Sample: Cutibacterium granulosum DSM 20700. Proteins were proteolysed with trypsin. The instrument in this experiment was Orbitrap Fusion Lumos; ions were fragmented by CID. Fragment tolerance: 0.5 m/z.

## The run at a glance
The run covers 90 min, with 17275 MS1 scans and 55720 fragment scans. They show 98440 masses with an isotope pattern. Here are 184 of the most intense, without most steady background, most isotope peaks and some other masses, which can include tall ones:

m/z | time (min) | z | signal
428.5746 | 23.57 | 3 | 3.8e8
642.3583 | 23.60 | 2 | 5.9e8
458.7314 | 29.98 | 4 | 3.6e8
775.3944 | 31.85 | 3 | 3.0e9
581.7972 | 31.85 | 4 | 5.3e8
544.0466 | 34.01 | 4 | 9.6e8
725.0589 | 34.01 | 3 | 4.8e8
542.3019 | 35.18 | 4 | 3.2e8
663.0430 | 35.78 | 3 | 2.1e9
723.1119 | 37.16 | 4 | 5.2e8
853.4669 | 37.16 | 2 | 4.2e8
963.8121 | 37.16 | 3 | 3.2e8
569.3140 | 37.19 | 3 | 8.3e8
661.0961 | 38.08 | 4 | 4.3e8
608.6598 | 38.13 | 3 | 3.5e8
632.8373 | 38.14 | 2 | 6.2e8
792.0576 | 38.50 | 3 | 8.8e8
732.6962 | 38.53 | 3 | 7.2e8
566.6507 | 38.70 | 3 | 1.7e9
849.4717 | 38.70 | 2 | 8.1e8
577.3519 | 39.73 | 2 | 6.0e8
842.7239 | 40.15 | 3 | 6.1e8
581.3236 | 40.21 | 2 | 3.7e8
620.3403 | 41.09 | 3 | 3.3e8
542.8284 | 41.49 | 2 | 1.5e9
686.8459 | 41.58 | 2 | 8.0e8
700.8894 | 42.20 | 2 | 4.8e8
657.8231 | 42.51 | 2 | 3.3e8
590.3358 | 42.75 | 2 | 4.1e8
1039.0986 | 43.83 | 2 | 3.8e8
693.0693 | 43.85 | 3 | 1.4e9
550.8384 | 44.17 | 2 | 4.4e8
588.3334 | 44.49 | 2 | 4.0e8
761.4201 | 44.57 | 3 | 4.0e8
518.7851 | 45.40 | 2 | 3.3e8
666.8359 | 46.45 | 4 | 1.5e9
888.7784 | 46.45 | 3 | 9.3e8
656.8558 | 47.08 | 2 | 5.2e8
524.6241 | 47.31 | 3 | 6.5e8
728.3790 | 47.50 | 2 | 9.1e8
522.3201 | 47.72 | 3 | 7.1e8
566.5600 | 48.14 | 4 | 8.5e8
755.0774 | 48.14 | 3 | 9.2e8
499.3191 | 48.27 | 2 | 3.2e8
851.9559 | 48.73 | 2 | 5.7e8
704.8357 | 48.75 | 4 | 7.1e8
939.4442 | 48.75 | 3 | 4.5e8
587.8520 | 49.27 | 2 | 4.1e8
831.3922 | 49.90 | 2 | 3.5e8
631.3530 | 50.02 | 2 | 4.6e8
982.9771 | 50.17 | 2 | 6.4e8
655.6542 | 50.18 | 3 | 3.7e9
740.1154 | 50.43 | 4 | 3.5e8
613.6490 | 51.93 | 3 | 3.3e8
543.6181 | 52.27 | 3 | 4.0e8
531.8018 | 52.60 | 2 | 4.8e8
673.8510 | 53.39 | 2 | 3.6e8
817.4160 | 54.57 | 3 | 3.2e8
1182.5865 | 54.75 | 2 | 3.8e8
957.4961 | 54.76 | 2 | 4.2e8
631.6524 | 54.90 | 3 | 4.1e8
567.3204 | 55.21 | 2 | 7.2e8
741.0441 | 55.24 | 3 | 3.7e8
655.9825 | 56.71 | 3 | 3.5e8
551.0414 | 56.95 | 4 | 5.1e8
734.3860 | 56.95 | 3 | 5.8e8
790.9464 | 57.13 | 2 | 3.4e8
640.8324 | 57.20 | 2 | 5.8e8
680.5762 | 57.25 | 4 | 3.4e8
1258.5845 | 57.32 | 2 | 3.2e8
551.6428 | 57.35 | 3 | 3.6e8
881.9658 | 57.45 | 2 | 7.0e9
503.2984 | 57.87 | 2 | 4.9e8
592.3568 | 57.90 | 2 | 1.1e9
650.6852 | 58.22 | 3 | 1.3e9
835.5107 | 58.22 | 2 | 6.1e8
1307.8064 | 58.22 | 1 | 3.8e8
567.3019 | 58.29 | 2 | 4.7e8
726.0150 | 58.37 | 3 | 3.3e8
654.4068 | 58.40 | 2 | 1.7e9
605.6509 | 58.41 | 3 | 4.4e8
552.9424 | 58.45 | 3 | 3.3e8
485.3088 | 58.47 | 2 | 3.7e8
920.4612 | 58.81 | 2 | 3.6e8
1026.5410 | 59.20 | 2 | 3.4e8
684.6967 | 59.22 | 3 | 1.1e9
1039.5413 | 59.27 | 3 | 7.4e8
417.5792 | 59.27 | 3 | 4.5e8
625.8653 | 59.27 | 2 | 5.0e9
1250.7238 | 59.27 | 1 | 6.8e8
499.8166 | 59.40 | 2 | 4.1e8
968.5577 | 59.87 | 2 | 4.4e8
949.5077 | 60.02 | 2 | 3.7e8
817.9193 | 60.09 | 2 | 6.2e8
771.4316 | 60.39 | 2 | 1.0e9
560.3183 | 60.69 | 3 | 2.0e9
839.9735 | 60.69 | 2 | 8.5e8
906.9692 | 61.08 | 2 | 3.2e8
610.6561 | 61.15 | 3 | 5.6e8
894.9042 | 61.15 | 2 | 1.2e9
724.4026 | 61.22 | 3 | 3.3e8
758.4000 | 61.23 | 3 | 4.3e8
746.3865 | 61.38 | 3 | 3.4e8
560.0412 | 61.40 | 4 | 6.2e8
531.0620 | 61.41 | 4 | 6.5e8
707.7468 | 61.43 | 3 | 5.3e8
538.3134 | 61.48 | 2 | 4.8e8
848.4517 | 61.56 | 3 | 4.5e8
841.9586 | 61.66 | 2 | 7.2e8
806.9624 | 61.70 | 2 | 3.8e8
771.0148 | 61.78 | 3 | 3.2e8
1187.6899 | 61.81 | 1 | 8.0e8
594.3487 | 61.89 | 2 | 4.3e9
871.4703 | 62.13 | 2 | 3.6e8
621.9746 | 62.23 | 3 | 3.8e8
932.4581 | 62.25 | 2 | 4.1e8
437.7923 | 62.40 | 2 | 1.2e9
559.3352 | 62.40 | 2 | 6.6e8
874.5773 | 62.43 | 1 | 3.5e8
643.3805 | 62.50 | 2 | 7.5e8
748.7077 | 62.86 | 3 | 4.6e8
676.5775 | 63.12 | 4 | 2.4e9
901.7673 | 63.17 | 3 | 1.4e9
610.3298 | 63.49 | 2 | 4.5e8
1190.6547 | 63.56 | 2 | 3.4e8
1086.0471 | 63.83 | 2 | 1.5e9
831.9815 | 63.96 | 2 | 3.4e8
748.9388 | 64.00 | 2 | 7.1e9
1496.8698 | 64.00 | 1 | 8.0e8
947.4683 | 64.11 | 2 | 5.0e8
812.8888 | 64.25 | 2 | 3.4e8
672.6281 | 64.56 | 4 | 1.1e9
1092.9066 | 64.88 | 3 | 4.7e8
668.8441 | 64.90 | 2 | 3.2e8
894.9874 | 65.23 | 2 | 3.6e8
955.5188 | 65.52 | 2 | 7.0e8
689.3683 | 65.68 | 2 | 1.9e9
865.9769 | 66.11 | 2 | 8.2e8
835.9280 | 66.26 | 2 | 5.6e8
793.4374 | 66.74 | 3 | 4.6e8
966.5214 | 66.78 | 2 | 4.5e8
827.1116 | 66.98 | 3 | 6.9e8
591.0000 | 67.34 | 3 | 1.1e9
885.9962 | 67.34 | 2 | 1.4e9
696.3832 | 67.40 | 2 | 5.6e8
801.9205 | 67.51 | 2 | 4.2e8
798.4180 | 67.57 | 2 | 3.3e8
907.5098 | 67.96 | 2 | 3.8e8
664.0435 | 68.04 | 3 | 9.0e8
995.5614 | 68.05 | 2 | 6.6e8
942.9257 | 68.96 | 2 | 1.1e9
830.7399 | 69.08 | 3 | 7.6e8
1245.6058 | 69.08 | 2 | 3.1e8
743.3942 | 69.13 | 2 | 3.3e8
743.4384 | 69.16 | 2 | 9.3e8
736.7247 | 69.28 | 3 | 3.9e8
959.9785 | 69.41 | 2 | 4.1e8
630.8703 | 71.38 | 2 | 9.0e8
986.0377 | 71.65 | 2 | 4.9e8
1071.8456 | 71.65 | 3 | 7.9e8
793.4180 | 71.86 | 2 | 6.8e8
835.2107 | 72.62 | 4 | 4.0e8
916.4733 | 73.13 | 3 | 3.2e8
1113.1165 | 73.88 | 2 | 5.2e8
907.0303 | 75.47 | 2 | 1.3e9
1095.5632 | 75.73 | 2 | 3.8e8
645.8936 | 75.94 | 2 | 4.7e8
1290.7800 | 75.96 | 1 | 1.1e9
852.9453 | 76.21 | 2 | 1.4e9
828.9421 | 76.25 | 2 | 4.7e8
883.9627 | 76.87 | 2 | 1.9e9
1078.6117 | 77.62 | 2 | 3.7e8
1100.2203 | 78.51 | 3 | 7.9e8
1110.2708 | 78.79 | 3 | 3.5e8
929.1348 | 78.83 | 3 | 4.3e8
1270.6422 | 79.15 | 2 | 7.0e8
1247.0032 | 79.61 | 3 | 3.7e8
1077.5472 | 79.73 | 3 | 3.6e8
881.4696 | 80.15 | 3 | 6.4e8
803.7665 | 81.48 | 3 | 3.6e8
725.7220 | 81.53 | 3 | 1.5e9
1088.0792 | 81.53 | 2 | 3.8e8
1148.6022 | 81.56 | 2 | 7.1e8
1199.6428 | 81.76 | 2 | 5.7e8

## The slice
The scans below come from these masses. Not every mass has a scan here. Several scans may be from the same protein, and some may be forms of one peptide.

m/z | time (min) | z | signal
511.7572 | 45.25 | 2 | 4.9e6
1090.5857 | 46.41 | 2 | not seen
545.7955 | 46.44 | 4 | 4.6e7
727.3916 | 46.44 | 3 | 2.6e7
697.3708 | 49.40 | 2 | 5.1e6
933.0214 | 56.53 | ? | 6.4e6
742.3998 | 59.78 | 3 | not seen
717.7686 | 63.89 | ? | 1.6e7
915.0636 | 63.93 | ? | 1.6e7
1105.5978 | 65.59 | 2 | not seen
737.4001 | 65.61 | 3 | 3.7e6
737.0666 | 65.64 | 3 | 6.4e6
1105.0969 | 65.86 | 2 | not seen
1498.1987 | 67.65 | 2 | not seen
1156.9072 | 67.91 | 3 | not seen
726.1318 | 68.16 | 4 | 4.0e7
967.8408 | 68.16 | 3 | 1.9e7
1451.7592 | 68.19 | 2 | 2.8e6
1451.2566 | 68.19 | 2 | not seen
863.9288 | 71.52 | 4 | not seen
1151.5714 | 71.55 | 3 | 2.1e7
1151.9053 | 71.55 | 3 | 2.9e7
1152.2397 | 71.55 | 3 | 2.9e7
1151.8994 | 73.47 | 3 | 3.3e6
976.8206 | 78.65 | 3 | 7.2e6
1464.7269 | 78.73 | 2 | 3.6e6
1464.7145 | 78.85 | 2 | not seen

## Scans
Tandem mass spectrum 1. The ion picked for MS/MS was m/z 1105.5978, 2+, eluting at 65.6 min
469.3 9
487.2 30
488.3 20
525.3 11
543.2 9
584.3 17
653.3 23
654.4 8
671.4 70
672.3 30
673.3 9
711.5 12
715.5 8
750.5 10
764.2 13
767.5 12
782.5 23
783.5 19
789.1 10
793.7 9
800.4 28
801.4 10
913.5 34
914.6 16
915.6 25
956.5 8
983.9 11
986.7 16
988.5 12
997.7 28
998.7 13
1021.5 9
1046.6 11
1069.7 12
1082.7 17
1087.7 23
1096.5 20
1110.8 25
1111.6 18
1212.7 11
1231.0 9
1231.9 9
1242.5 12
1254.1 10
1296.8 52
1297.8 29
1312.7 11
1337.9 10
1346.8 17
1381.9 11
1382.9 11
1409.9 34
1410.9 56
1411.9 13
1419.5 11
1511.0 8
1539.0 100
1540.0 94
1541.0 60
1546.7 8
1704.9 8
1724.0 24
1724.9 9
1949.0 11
Assigned peaks:
b5+	469.3
y5+	487.2
y7+	671.4
y7+ M+1	672.3
b8-NH3+ or y14++	750.5
b8+	767.5
y8+	800.4
y8+ M+1	801.4
y9+	913.5
y9+ M+1	914.6
b10+	997.7
b10+ M+1	998.7
a11+ or y10-NH3+	1082.7
b11+	1110.8
y11+	1212.7
b12+	1296.8
b12+ M+1	1297.8
a13+	1381.9
b13+	1409.9
b14+	1539.0
b14+ M+1	1540.0
b16-H2O+	1704.9
y16-NH3+	1724.0
y16-NH3+ M+1	1724.9
ID: RIAAGQLGMVLWLEPSPAGDK at M+1 - 0.70; alternatively RIAAGQ(deam)LGMVLWLEPSPAGDK - 0.15

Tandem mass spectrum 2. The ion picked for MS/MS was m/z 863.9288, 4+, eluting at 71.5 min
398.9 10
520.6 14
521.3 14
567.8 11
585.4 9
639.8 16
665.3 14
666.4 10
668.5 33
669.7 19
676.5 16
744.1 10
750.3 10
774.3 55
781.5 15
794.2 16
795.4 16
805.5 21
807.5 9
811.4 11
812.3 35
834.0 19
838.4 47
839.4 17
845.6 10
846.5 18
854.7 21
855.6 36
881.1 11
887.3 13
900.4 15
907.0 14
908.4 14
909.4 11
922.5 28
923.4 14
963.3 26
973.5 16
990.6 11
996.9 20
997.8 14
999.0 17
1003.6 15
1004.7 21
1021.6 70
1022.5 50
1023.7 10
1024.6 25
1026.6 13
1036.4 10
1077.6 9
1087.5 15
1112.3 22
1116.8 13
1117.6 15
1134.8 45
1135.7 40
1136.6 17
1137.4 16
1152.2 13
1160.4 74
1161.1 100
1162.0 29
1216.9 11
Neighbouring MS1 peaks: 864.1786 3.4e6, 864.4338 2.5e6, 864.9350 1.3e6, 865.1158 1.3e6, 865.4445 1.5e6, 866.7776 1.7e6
Assigned peaks:
y6+	668.5
b9+	922.5
b9+ M+1	923.4
y18++	996.9
b10-H2O+	1003.6
b10+	1021.6
b10+ M+1	1022.5
b11+	1134.8
b11+ M+1	1135.7
y21++	1160.4
y22++	1216.9
ID: LIFSSDMGAVLPDNPTEQAQLWSVNAHGADLR - 0.90

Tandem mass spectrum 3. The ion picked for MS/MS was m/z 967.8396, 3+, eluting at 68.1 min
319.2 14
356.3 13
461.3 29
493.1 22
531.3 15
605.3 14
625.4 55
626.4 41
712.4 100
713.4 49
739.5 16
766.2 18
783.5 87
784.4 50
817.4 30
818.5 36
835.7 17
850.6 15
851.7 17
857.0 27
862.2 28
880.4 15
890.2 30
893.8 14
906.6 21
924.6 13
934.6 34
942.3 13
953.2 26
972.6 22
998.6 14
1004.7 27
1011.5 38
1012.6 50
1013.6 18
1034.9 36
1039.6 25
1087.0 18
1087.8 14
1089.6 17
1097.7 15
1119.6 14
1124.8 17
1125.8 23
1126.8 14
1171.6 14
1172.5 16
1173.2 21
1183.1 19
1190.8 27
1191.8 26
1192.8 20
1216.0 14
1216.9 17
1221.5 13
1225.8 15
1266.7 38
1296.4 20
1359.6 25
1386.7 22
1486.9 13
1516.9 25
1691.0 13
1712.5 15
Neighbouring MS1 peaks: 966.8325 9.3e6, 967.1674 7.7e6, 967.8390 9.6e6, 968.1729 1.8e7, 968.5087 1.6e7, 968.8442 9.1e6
Assigned peaks:
y5+	625.4
y6+	712.4
y6+ M+1	713.4
y7+	783.5
y7+ M+1	784.4
b7-H2O+	817.4
b7+	835.7
b8+	906.6
y16++	934.6
y17++	998.6
y9+	1011.5
y10+	1124.8
y20++	1172.5
b10+	1190.8
y21++	1216.0
y23++	1359.6
y12+	1386.7
ID: IAWTSYLAQRPEVYVLDLASGQQHR - 0.99

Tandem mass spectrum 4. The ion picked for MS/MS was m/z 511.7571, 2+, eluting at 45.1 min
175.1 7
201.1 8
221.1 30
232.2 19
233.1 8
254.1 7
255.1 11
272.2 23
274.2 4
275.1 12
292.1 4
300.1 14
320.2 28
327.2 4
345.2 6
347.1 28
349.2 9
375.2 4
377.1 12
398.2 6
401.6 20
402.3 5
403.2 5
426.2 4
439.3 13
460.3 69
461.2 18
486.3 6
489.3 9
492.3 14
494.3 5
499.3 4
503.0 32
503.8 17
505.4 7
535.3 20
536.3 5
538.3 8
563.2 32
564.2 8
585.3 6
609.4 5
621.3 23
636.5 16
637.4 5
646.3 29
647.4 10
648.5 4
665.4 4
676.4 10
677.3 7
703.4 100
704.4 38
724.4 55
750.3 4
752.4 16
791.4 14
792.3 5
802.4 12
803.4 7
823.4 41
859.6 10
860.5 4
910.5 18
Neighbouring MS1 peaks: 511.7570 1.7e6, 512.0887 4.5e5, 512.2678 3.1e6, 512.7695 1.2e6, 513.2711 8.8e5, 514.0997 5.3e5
Assigned peaks:
y1+	175.1
b2+	221.1
y2+	232.2
a3+	292.1
b3+	320.2
y3+	347.1
a4+	349.2
b4+	377.1
y4+	460.3
y4+ M+1	461.2
p-H2O++	503.0
a5+	535.3
b5+	563.2
b5+ M+1	564.2
y5+	646.3
y5+ M+1	647.4
b6+	676.4
y6+	703.4
y6+ M+1	704.4
b7+	791.4
b7+ M+1	792.3
y7+	802.4
y7+ M+1	803.4
y8+	859.6
y8+ M+1	860.5
ID: YGVGWIDGR - 0.99

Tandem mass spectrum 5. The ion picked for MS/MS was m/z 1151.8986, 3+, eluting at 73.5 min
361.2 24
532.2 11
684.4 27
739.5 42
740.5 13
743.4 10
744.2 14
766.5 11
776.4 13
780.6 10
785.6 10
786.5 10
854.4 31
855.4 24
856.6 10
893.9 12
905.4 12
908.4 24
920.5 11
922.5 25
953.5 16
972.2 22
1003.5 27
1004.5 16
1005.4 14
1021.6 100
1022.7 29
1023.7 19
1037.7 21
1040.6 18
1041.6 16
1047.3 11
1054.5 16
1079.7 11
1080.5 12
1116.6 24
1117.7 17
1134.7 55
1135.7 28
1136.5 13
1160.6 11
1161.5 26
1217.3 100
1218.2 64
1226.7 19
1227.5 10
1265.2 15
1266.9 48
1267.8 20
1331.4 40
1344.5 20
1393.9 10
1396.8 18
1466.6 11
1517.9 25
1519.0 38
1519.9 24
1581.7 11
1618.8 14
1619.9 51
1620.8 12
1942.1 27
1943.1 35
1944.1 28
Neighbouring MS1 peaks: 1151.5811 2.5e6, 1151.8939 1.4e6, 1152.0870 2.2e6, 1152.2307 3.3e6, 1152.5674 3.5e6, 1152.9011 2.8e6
Assigned peaks:
y7+	739.5
y7+ M+1	740.5
a7+	766.5
b7-H2O+	776.4
y8+	854.4
b9+	922.5
y9+	953.5
b10+	1021.6
b10+ M+1	1022.7
y10+	1040.6
y19++	1054.5
b11-H2O+	1116.6
b11-H2O+ M+1	1117.7
b11+	1134.7
b11+ M+1	1135.7
y21++	1160.6
y22++	1217.3
y11+	1226.7
y23++	1266.9
b26++	1393.9
ID: LIFSSDMGAVLPDNPTEQAQLWSVDAHGADLR - 0.90

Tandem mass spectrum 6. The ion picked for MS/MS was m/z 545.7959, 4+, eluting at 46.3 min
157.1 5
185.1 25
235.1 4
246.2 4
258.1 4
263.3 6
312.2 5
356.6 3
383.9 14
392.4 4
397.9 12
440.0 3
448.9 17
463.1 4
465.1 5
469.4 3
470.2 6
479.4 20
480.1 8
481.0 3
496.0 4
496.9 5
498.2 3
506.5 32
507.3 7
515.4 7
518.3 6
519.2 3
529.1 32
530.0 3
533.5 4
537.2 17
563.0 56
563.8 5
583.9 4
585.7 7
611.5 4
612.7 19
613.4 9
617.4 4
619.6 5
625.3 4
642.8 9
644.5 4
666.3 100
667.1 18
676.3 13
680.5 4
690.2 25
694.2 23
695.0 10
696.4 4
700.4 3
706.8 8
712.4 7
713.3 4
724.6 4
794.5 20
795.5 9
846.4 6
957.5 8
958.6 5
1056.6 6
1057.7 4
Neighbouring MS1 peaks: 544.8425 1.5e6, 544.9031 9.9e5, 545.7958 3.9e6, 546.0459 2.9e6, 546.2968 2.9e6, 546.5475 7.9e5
Relative to scan 3, this peptide measures about 721.34 Da lighter. The peaks in common include that scan's y5+ and y6+. Moved by the same mass: that scan's b8+ to 185.1 (b2+ here), b10+ to 469.4 (b4+ here).
Assigned peaks:
b2+	185.1
y2+	312.2
b7++	397.9
y8++	448.9
b4+	469.4
b8++	479.4
y9++	506.5
b9++	529.1
y10++	563.0
y11++	612.7
y5+	625.3
b11++	642.8
y17+++	666.3
y12++	694.2
y6+	712.4
y6+ M+1	713.3
b7+	794.5
b7+ M+1	795.5
b8+	957.5
b8+ M+1	958.6
b9+	1056.6
b9+ M+1	1057.7
ID: LAQRPEVYVLDLASGQQHR - 0.99

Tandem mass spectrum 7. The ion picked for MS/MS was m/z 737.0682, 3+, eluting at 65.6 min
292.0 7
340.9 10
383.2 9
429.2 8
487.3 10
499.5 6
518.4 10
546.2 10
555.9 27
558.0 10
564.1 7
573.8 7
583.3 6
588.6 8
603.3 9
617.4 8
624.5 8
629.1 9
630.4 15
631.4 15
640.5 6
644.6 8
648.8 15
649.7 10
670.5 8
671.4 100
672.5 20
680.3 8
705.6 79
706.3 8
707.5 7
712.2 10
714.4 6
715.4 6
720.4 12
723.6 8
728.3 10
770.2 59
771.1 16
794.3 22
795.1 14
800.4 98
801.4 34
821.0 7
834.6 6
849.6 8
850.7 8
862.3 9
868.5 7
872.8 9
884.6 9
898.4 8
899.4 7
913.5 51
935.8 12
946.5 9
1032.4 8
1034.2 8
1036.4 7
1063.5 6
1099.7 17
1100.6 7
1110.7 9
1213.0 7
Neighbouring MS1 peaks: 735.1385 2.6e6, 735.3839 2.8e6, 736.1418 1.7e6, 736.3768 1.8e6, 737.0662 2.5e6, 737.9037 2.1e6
Assigned peaks:
y5+	487.3
b10++	499.5
b11++	555.9
b12++	648.8
y7+	671.4
y7+ M+1	672.5
b13++	705.6
b14++	770.2
y8+	800.4
y8+ M+1	801.4
b16++	862.3
b9+	898.4
y9+	913.5
b18++	946.5
b20++	1032.4
y10+	1099.7
y10+ M+1	1100.6
b11+	1110.7
ID: RIAAGQLGMVLWLEPSPAGDK - 0.99

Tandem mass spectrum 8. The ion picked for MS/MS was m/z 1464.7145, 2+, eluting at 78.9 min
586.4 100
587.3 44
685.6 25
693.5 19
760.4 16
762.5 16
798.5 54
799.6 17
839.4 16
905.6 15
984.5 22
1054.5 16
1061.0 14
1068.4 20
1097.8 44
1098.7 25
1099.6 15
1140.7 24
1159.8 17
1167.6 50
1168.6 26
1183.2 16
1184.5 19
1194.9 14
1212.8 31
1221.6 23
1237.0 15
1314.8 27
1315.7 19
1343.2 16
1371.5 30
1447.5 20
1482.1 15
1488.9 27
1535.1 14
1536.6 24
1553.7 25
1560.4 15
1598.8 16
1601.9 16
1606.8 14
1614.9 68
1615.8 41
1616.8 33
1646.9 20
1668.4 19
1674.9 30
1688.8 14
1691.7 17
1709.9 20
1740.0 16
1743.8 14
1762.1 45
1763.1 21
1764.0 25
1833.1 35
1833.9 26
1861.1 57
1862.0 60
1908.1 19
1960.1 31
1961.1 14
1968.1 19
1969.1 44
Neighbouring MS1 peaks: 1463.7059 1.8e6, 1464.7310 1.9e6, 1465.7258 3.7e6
Assigned peaks:
y6+	586.4
y6+ M+1	587.3
y7+	685.6
y8+	798.5
y8+ M+1	799.6
b7-NH3+	839.4
y10+	1097.8
y10+ M+1	1098.7
b10+	1167.6
b10+ M+1	1168.6
y11+	1212.8
b11+	1314.8
b11+ M+1	1315.7
b14+	1601.9
y15+	1614.9
y15+ M+1	1615.8
y16+	1762.1
y16+ M+1	1763.1
y17+	1861.1
y17+ M+1	1862.0
y18+	1960.1
y18+ M+1	1961.1
ID: YPDIHDDLVVFTADDDLWLVPVTGGR - 0.90

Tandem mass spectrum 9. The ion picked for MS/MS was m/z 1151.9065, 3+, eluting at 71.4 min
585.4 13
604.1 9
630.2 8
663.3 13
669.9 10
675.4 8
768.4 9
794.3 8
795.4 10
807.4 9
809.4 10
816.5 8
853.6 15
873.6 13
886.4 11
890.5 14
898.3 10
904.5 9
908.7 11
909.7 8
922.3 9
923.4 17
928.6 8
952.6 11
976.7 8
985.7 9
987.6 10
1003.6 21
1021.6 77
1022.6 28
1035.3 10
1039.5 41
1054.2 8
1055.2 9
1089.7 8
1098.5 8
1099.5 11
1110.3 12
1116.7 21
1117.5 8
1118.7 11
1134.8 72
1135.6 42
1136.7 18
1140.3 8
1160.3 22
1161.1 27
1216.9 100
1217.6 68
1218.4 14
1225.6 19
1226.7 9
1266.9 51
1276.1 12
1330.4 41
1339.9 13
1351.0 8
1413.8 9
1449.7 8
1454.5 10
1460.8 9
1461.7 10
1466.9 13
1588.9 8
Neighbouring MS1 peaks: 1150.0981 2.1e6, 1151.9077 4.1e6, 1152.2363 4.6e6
Assigned peaks:
b6+	663.3
y12++	669.9
b7+	794.3
y8+	853.6
y16++	898.3
b9-H2O+	904.5
y9+	952.6
b10-H2O+	1003.6
b10+	1021.6
b10+ M+1	1022.6
y10+	1039.5
y19++	1054.2
b11-H2O+	1116.7
b11-H2O+ M+1	1117.5
b11+	1134.8
b11+ M+1	1135.6
y21++	1160.3
y22++	1216.9
y11+	1225.6
y11+ M+1	1226.7
y25++	1330.4
y13-NH3+	1449.7
b14+	1460.8
y13+	1466.9
ID: LIFSSDMGAVLPDNPTEQAQLWSVNAHGADLR at M+1 - 0.90

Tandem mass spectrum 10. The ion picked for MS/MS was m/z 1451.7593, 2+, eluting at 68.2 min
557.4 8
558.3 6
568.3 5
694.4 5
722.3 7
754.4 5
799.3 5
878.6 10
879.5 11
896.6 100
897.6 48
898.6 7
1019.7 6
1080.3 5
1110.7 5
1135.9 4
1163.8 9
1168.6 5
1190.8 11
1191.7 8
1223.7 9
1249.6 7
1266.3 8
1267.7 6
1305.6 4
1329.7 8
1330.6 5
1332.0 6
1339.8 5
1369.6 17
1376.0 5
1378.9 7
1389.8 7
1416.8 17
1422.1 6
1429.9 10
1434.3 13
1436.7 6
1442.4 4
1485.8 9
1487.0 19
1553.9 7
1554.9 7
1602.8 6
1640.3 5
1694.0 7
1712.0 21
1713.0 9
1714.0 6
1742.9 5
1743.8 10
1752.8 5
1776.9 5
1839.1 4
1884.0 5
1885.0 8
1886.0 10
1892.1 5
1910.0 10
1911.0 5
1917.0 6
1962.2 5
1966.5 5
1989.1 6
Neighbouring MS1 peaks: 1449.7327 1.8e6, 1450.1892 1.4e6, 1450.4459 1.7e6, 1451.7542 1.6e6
Assigned peaks:
y4+	568.3
b6+	722.3
a8+ or y8-H2O+	878.6
y8-NH3+	879.5
y8+	896.6
y8+ M+1	897.6
b10+	1190.8
b10+ M+1	1191.7
y11+	1223.7
y22++	1266.3
b12+	1416.8
p-H2O++	1442.4
y13+	1485.8
y15-H2O+	1694.0
y15+	1712.0
y15+ M+1	1713.0
b17-NH3+	1989.1
ID: IAWTSYLAQRPEVYVLDLASGQQHR at M+1 - 0.90

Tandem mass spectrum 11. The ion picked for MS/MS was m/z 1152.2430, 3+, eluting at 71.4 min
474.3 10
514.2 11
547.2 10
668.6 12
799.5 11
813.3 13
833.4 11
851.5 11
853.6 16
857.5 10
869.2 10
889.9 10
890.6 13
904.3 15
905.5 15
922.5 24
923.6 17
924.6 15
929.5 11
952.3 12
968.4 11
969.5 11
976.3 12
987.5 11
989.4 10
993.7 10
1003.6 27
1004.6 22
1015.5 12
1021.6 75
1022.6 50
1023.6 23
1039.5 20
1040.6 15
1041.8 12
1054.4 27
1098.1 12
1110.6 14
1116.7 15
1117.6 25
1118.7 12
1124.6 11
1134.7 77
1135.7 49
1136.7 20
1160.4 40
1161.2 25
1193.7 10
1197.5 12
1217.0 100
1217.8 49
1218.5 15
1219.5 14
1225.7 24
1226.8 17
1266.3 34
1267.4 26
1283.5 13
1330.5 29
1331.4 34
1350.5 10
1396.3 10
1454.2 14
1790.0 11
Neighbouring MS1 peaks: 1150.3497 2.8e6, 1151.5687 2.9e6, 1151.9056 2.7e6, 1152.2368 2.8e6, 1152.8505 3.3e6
Assigned peaks:
y4+	474.3
y6+	668.6
b8-H2O+ or y15++	833.4
b8+	851.5
y8+	853.6
b9+	922.5
b9+ M+1	923.6
b10-H2O+	1003.6
b10-H2O+ M+1	1004.6
b10+	1021.6
b10+ M+1	1022.6
y10+	1039.5
y10+ M+1	1040.6
b11-H2O+	1116.7
b11+	1134.7
b11+ M+1	1135.7
y21++	1160.4
y22++	1217.0
y11+	1225.7
y11+ M+1	1226.8
y26++	1396.3
ID: LIFSSDMGAVLPDN(deam)PTEQAQLWSVNAHGADLR at M+1 - 0.40; alternatively LIFSSDMGAVLPDNPTEQAQLWSVNAHGADLR at M+2 - 0.35; alternatively LIFSSDMGAVLPDNPTEQAQ(deam)LWSVNAHGADLR at M+1 - 0.05

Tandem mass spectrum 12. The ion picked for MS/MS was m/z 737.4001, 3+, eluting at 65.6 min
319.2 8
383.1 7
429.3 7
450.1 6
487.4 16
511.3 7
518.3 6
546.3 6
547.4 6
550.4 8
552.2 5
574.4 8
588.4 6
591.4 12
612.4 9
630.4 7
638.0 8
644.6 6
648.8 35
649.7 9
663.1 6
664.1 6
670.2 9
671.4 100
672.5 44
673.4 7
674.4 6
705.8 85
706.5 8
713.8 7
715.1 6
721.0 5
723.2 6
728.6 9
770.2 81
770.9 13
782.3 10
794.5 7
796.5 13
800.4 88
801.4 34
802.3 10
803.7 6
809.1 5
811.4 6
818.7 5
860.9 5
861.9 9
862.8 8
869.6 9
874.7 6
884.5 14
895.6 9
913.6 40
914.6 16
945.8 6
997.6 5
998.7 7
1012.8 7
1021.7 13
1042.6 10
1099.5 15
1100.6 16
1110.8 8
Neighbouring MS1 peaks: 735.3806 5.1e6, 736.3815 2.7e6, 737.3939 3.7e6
Assigned peaks:
y3+	319.2
y5+	487.4
y10++	550.4
y6+	574.4
b12++	648.8
y7+	671.4
y7+ M+1	672.5
b13++	705.8
b14++	770.2
y8-H2O+	782.3
y8+	800.4
y8+ M+1	801.4
b15++	818.7
b16++ or y16-H2O++	861.9
y9+	913.6
y9+ M+1	914.6
b10+	997.6
y10+	1099.5
b11+	1110.8
ID: RIAAGQLGMVLWLEPSPAGDK at M+1 - 0.90

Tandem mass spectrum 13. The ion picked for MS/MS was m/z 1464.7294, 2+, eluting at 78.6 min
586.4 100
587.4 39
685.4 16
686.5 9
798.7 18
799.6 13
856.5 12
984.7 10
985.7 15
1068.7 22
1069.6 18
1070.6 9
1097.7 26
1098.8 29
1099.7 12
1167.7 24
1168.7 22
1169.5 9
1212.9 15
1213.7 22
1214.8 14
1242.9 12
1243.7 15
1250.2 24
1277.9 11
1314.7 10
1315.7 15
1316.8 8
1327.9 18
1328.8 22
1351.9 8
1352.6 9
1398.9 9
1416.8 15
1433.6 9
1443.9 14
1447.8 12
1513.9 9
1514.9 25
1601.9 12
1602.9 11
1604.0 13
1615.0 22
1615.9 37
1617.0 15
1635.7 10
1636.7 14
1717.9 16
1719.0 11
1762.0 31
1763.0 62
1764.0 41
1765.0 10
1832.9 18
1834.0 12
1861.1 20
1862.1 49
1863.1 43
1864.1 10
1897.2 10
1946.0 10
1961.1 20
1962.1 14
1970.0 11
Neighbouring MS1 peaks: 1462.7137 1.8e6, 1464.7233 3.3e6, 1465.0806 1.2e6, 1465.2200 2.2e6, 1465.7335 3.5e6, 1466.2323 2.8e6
Same precursor as scan 8 and at about the same time. Shared peaks include scan 8's y6+, y7+, y8+, y10+, y11+, y15+, y16+ and y17+.
Assigned peaks:
y6+	586.4
y6+ M+1	587.4
y7+	685.4
y7+ M+1	686.5
y8+	798.7
b7+	856.5
y9+	984.7
b9+	1068.7
b9+ M+1	1069.6
y10+	1097.7
b10+	1167.7
b10+ M+1	1168.7
y11+	1212.9
b11+	1314.7
y12+	1327.9
y14+	1513.9
b14+	1601.9
b14+ M+1	1602.9
y15+	1615.0
y16+	1762.0
y17+	1861.1
ID: YPDIHDDLVVFTADDDLWLVPVTGGR - 0.90

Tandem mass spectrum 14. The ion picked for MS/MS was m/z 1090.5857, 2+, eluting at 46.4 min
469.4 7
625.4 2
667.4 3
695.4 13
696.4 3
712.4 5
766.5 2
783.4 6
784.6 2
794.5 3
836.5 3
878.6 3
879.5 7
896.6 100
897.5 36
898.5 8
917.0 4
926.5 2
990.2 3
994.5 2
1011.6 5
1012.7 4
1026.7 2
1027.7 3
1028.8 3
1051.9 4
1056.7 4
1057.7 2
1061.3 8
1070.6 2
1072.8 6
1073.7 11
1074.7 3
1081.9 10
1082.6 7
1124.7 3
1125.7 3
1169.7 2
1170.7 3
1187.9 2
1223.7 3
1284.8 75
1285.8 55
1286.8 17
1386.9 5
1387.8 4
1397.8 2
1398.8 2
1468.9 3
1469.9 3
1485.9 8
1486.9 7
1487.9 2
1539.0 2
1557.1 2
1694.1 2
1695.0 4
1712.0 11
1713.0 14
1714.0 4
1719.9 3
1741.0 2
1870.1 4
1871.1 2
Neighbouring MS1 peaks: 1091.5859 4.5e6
Same neutral mass as scan 6, at another charge and at about the same time. Shared peaks include scan 6's b4+, b7+, b9+, y5+ and y6+.
Assigned peaks:
b4+	469.4
y5+	625.4
a6+	667.4
b6+	695.4
b6+ M+1	696.4
y6+	712.4
y7+	783.4
y7+ M+1	784.6
b7+	794.5
y8-H2O+	878.6
y8-NH3+	879.5
y8+	896.6
y8+ M+1	897.5
y9-NH3+	994.5
y9+	1011.6
y9+ M+1	1012.7
b9+	1056.7
b9+ M+1	1057.7
p-H2O++	1081.9
y10+	1124.7
y10+ M+1	1125.7
b10+	1169.7
y11+	1223.7
b11+	1284.8
b11+ M+1	1285.8
y12+	1386.9
y12+ M+1	1387.8
b12+	1397.8
b12+ M+1	1398.8
b13+	1468.9
b13+ M+1	1469.9
y13+	1485.9
y13+ M+1	1486.9
b14-NH3+	1539.0
y15-H2O+	1694.1
y15+	1712.0
a16+	1713.0
b16+	1741.0
ID: LAQRPEVYVLDLASGQQHR - 0.99

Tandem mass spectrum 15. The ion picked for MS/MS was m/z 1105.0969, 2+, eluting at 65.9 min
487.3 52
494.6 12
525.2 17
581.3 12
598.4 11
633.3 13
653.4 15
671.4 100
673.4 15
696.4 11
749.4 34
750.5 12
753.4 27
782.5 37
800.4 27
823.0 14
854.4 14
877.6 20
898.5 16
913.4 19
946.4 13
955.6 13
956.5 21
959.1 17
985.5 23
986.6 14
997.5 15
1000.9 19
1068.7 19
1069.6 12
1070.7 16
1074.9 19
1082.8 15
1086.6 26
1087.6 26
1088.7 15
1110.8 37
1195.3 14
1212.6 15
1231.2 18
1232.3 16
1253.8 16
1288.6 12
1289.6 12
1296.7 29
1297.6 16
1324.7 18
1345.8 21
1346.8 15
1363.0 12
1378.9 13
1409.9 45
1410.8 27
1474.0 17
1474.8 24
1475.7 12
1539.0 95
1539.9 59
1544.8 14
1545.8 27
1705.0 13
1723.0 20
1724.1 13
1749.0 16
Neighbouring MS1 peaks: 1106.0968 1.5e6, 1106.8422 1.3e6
The same neutral mass as scan 7, in a different charge state and at about the same time. The peaks in common include that scan's b9+, b11+, y5+, y7+, y8+ and y9+.
Assigned peaks:
y5+	487.3
y7-H2O+	653.4
y7+	671.4
b8-H2O+	749.4
y8+	800.4
b9+	898.5
y9+	913.4
b10+	997.5
b11+	1110.8
y11+	1212.6
b12+	1296.7
b12+ M+1	1297.6
b13+	1409.9
b13+ M+1	1410.8
b14+	1539.0
b14+ M+1	1539.9
b16-H2O+	1705.0
b16+	1723.0
b16+ M+1	1724.1
ID: RIAAGQLGMVLWLEPSPAGDK - 0.90

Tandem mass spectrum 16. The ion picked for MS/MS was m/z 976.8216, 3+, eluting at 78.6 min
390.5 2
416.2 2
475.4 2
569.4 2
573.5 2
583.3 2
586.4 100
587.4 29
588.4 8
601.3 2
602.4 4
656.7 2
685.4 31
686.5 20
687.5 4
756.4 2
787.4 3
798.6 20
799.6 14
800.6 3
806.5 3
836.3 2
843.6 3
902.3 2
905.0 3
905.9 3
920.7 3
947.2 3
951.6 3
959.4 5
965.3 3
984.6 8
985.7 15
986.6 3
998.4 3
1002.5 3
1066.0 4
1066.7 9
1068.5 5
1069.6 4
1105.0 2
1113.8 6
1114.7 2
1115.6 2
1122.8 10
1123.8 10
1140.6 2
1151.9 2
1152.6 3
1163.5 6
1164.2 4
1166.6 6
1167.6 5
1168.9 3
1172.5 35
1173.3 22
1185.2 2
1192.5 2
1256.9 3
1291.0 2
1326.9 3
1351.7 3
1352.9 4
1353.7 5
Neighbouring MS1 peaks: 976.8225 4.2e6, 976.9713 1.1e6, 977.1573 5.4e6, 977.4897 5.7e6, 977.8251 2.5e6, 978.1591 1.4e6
The same neutral mass as scan 13, at another charge and at about the same time. The peaks in common include that scan's b9+, y6+, y7+, y8+ and y9+.
Assigned peaks:
y6+	586.4
y6+ M+1	587.4
y7+	685.4
y8+	798.6
y9+	984.6
b18++	1066.0
b9+	1068.5
b9+ M+1	1069.6
b19++	1122.8
b20++	1172.5
ID: YPDIHDDLVVFTADDDLWLVPVTGGR - 0.90

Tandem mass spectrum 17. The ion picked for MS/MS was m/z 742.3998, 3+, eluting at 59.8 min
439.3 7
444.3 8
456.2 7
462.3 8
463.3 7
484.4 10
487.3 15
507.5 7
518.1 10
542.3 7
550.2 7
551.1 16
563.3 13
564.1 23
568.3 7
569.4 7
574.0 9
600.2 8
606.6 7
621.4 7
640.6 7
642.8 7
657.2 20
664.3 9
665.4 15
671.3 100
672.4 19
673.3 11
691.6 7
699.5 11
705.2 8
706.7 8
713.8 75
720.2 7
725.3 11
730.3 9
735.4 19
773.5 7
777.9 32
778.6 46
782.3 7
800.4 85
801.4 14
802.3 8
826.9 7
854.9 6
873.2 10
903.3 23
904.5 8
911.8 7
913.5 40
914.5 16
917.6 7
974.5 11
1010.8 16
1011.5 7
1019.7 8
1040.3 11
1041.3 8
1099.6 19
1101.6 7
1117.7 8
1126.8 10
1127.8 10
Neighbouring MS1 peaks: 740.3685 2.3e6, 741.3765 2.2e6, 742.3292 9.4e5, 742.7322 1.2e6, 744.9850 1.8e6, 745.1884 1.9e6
Against scan 7, this peptide measures about 15.99 Da heavier. Shared peaks include that scan's y5+, y7+, y8+, y9+ and y10+. Shifted by that mass, divided by the ion's charge: scan 7's b10++ to 507.5, b11+ to 1126.8, b11++ to 564.1, b12++ to 657.2, b13++ to 713.8.
Assigned peaks:
y5+	487.3
b10++	507.5
y10++	550.2
b11++	564.1
a6+	569.4
b12++	657.2
y7+	671.3
y7+ M+1	672.4
b13++	713.8
y13++	730.3
b14++	777.9
y8+	800.4
y8+ M+1	801.4
y9+	913.5
b20++	1040.3
y10+	1099.6
b11+	1126.8
ID: RIAAGQLGM(ox)VLWLEPSPAGDK - 0.99

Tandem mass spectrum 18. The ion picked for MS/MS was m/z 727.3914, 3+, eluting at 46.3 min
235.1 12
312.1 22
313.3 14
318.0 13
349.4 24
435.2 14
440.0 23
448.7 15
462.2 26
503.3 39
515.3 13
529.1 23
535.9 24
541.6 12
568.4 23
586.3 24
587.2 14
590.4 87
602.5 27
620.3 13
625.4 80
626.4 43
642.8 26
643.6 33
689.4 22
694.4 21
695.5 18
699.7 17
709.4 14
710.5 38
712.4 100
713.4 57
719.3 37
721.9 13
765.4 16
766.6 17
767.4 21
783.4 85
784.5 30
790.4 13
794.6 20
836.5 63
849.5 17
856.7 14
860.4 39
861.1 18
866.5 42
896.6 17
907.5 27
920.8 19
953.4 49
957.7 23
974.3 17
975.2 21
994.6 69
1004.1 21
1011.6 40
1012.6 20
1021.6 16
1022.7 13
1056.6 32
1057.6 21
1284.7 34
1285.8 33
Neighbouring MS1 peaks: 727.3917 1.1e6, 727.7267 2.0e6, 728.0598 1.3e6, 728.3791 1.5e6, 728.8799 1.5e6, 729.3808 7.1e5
The same neutral mass as scan 6, in a different charge state and at about the same time. Shared peaks include that scan's b8+, b9+, b9++, b11++, y2+, y5+, y6+ and y8++.
Assigned peaks:
y2+	312.1
y8++	448.7
b9++	529.1
y4+	568.4
y5+	625.4
y5+ M+1	626.4
b11++	642.8
b12++	699.7
y6+	712.4
y6+ M+1	713.4
y7-H2O+	765.4
y7+	783.4
y7+ M+1	784.5
b7+	794.6
y15++	856.7
y8+	896.6
b8+	957.7
b18-H2O++	994.6
y9+	1011.6
y9+ M+1	1012.6
b9+	1056.6
b9+ M+1	1057.6
b11+	1284.7
b11+ M+1	1285.8
ID: LAQRPEVYVLDLASGQQHR - 0.99

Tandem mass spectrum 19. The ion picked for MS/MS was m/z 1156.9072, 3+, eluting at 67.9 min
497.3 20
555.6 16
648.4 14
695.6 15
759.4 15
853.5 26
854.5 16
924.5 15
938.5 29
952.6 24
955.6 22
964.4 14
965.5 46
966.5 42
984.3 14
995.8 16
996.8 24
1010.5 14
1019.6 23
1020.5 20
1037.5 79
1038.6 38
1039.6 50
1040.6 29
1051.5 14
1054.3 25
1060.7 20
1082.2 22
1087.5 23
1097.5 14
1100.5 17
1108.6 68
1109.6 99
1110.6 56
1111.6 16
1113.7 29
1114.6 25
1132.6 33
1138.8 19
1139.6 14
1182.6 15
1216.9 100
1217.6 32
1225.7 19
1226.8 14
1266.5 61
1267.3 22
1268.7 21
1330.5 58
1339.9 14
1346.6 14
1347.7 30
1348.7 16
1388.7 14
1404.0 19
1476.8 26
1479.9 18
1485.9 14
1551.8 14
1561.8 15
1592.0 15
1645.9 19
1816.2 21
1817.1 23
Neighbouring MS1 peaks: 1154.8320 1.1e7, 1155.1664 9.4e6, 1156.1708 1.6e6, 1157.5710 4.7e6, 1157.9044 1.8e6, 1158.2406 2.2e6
Compared with scan 2, the neutral mass is about 16.01 Da heavier. Shared peaks include scan 2's y22++. Moved by the same mass: scan 2's b9+ to 938.5, b10+ to 1037.5.
Assigned peaks:
y8+	853.5
y8+ M+1	854.5
b9+	938.5
y9+	952.6
b10-H2O+	1019.6
b10+	1037.5
b10+ M+1	1038.6
y10+	1039.6
y10+ M+1	1040.6
y19++	1054.3
b11-H2O+	1132.6
y22++	1216.9
y11+	1225.7
y11+ M+1	1226.8
y23++	1266.5
y25++	1330.5
y26++	1404.0
b14+	1476.8
ID: LIFSSDM(ox)GAVLPDNPTEQAQLWSVNAHGADLR - 0.90

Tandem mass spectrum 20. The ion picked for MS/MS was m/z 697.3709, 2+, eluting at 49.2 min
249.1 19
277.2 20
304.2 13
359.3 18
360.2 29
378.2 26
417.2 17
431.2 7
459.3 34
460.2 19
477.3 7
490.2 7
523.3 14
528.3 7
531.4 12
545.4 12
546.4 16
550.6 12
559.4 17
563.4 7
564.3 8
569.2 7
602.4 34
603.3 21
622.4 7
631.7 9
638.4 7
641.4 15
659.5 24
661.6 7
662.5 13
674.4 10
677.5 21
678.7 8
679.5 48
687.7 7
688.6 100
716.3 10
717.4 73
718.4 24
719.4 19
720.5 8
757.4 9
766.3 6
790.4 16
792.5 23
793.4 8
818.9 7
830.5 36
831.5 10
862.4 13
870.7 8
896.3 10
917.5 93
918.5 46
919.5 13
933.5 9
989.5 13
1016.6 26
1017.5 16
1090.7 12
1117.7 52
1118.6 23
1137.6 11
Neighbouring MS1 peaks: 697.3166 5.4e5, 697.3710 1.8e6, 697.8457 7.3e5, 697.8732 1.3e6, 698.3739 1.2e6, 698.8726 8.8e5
Assigned peaks:
a2+	249.1
b2+	277.2
y2+	304.2
y6++	359.3
b3-H2O+	360.2
b3+	378.2
y3+	417.2
b4-H2O+ or y8++	459.3
b4+	477.3
y4-NH3+	528.3
y4+	545.4
b5-H2O+	546.4
y10++	559.4
b5+	564.3
y5+	602.4
b6-H2O+	659.5
b6+	677.5
b6+ M+1	678.7
p-H2O++	688.6
y6+	717.4
y6+ M+1	718.4
b7+	792.5
b7+ M+1	793.4
y7+	830.5
y8+	917.5
y8+ M+1	918.5
y9+	1016.6
y9+ M+1	1017.5
b10+	1090.7
y10+	1117.7
y10+ M+1	1118.6
ID: LYTVSLDGQIER - 0.99

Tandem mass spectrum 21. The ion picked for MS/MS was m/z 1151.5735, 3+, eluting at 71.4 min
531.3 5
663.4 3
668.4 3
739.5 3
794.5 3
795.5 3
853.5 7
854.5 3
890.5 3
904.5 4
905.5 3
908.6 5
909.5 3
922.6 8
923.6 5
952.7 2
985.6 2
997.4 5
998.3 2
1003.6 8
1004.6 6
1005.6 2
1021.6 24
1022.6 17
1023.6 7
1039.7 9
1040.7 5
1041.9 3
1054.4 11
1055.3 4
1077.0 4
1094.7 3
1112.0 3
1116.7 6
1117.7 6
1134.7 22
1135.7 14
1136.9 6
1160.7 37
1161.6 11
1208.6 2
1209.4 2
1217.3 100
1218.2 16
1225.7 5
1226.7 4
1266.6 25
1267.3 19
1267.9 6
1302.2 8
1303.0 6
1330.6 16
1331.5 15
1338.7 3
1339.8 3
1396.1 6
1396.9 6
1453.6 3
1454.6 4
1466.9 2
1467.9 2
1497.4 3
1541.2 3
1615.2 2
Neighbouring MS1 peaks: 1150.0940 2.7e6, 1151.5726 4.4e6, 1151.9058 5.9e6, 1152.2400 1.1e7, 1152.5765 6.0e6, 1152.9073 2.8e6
The same neutral mass as scan 2, in a different charge state and at about the same time. Shared peaks include scan 2's b9+, b10+, b11+ and y6+.
Assigned peaks:
y5+	531.3
y6+	668.4
y7+	739.5
b7+	794.5
y8+	853.5
y8+ M+1	854.5
b9-H2O+	904.5
b9-H2O+ M+1	905.5
b9+	922.6
b9+ M+1	923.6
y9+	952.7
b10-H2O+	1003.6
b10-H2O+ M+1	1004.6
b10+	1021.6
y10+	1039.7
y10+ M+1	1040.7
y19++	1054.4
b11-H2O+	1116.7
b11+	1134.7
b11+ M+1	1135.7
y11+	1225.7
y11+ M+1	1226.7
y23++	1266.6
y25++	1330.6
y12+	1338.7
y12+ M+1	1339.8
y13+	1466.9
y13+ M+1	1467.9
ID: LIFSSDMGAVLPDNPTEQAQLWSVNAHGADLR - 0.99

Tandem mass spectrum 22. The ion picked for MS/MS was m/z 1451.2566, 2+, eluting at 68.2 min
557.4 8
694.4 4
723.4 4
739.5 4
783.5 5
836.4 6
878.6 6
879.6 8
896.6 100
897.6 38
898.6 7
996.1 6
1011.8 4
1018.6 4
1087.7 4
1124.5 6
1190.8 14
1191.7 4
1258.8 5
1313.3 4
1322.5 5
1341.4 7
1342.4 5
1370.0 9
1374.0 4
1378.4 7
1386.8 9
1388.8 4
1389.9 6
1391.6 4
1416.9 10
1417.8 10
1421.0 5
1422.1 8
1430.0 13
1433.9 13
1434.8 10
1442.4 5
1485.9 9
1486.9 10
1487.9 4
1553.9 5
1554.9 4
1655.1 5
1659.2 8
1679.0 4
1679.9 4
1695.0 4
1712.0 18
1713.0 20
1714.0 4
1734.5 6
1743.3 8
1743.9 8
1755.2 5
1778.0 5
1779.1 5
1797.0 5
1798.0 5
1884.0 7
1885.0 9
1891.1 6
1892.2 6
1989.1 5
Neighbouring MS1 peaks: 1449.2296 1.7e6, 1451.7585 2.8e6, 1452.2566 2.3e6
The same neutral mass as scan 3, in a different charge state and at about the same time. Shared peaks include scan 3's b10+, y7+ and y12+.
Assigned peaks:
y7+	783.5
y8-NH3+	879.6
y8+	896.6
y8+ M+1	897.6
b10+	1190.8
b10+ M+1	1191.7
y12+	1386.8
b12+	1416.9
b12+ M+1	1417.8
p-H2O++	1442.4
y13+	1485.9
b14+	1679.0
b14+ M+1	1679.9
y15-NH3+	1695.0
y15+	1712.0
y15+ M+1	1713.0
b15+	1778.0
b15+ M+1	1779.1
b16+	1891.1
b16+ M+1	1892.2
b17-NH3+	1989.1
ID: IAWTSYLAQRPEVYVLDLASGQQHR - 0.90

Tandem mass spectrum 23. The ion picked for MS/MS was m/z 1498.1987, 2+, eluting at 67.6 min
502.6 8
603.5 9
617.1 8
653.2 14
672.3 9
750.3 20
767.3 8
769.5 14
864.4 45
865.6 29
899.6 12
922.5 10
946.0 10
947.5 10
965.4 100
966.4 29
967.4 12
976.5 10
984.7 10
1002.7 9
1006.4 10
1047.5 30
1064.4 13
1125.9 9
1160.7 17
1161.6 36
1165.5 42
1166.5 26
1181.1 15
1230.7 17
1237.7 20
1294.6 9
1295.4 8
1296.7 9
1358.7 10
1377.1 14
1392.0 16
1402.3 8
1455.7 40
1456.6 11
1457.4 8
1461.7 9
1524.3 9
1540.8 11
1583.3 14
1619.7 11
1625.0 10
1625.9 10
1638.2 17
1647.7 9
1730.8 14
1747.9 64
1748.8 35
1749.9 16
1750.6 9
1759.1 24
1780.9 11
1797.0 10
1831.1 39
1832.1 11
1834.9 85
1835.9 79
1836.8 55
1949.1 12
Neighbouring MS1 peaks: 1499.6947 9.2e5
Assigned peaks:
b6+	617.1
y6+	653.2
y7-NH3+	750.3
y7+	767.3
y8+	864.4
y9-H2O+	947.5
y9+	965.4
y9+ M+1	966.4
b9+	976.5
b10+	1047.5
y10+	1064.4
b11+	1160.7
y11+	1165.5
y11+ M+1	1166.5
b14-H2O+	1455.7
b14-H2O+ M+1	1456.6
y17-NH3+ or a17+	1730.8
y17+	1747.9
y17+ M+1	1748.8
y18+	1834.9
y18+ M+1	1835.9
ID: LEYGPGMDLAISPEGDIATVTPNSGDC(cam)SK at M+1 - 0.98

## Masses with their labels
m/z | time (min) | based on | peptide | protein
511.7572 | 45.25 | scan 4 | YGVGWIDGR | Tricorn protease homolog (A0A9X5LTN7)
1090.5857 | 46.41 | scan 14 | LAQRPEVYVLDLASGQQHR | Tricorn protease homolog (A0A9X5LTN7)
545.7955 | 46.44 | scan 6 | LAQRPEVYVLDLASGQQHR | Tricorn protease homolog (A0A9X5LTN7)
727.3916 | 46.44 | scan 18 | LAQRPEVYVLDLASGQQHR | Tricorn protease homolog (A0A9X5LTN7)
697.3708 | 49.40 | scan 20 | LYTVSLDGQIER | Tricorn protease homolog (A0A9X5LTN7)
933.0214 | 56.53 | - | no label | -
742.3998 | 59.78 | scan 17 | RIAAGQLGM(ox)VLWLEPSPAGDK | Tricorn protease homolog (A0A9X5LTN7)
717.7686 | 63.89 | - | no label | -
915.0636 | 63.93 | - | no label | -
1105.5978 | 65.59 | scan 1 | RIAAGQLGMVLWLEPSPAGDK at M+1 (uncertain) | Tricorn protease homolog (A0A9X5LTN7)
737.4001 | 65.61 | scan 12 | RIAAGQLGMVLWLEPSPAGDK at M+1 | Tricorn protease homolog (A0A9X5LTN7)
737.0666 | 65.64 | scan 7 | RIAAGQLGMVLWLEPSPAGDK | Tricorn protease homolog (A0A9X5LTN7)
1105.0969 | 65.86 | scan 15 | RIAAGQLGMVLWLEPSPAGDK | Tricorn protease homolog (A0A9X5LTN7)
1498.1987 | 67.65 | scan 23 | LEYGPGMDLAISPEGDIATVTPNSGDC(cam)SK at M+1 | Tricorn protease homolog (A0A9X5LTN7)
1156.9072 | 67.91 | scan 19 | LIFSSDM(ox)GAVLPDNPTEQAQLWSVNAHGADLR | Tricorn protease homolog (A0A9X5LTN7)
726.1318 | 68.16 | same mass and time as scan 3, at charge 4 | IAWTSYLAQRPEVYVLDLASGQQHR | Tricorn protease homolog (A0A9X5LTN7)
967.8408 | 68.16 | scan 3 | IAWTSYLAQRPEVYVLDLASGQQHR | Tricorn protease homolog (A0A9X5LTN7)
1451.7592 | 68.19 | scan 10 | IAWTSYLAQRPEVYVLDLASGQQHR at M+1 | Tricorn protease homolog (A0A9X5LTN7)
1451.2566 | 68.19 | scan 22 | IAWTSYLAQRPEVYVLDLASGQQHR | Tricorn protease homolog (A0A9X5LTN7)
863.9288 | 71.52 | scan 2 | LIFSSDMGAVLPDNPTEQAQLWSVNAHGADLR | Tricorn protease homolog (A0A9X5LTN7)
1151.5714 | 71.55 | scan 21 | LIFSSDMGAVLPDNPTEQAQLWSVNAHGADLR | Tricorn protease homolog (A0A9X5LTN7)
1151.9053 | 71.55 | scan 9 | LIFSSDMGAVLPDNPTEQAQLWSVNAHGADLR at M+1 | Tricorn protease homolog (A0A9X5LTN7)
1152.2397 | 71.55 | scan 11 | LIFSSDMGAVLPDN(deam)PTEQAQLWSVNAHGADLR at M+1 (only a guess) | Tricorn protease homolog (A0A9X5LTN7), if the peptide is right
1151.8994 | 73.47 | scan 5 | LIFSSDMGAVLPDNPTEQAQLWSVDAHGADLR | Tricorn protease homolog (A0A9X5LTN7) (or a close relative)
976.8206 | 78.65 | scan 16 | YPDIHDDLVVFTADDDLWLVPVTGGR | Tricorn protease homolog (A0A9X5LTN7)
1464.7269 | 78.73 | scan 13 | YPDIHDDLVVFTADDDLWLVPVTGGR | Tricorn protease homolog (A0A9X5LTN7)
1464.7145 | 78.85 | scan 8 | YPDIHDDLVVFTADDDLWLVPVTGGR | Tricorn protease homolog (A0A9X5LTN7)

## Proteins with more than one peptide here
- Scans 1, 2, 3, 4, 5, 6, 7, 8, 9, 10, 12, 13, 14, 15, 16, 17, 18, 19, 20, 21, 22 and 23: 9 peptides of Tricorn protease homolog (L860_05175, A0A9X5LTN7). These scans cover residues 8-33, 56-80, 116-156, 198-238 and 384-404 of its 1097 residues. 1 of the peptides could also come from a close relative. Scan 11 may belong here too.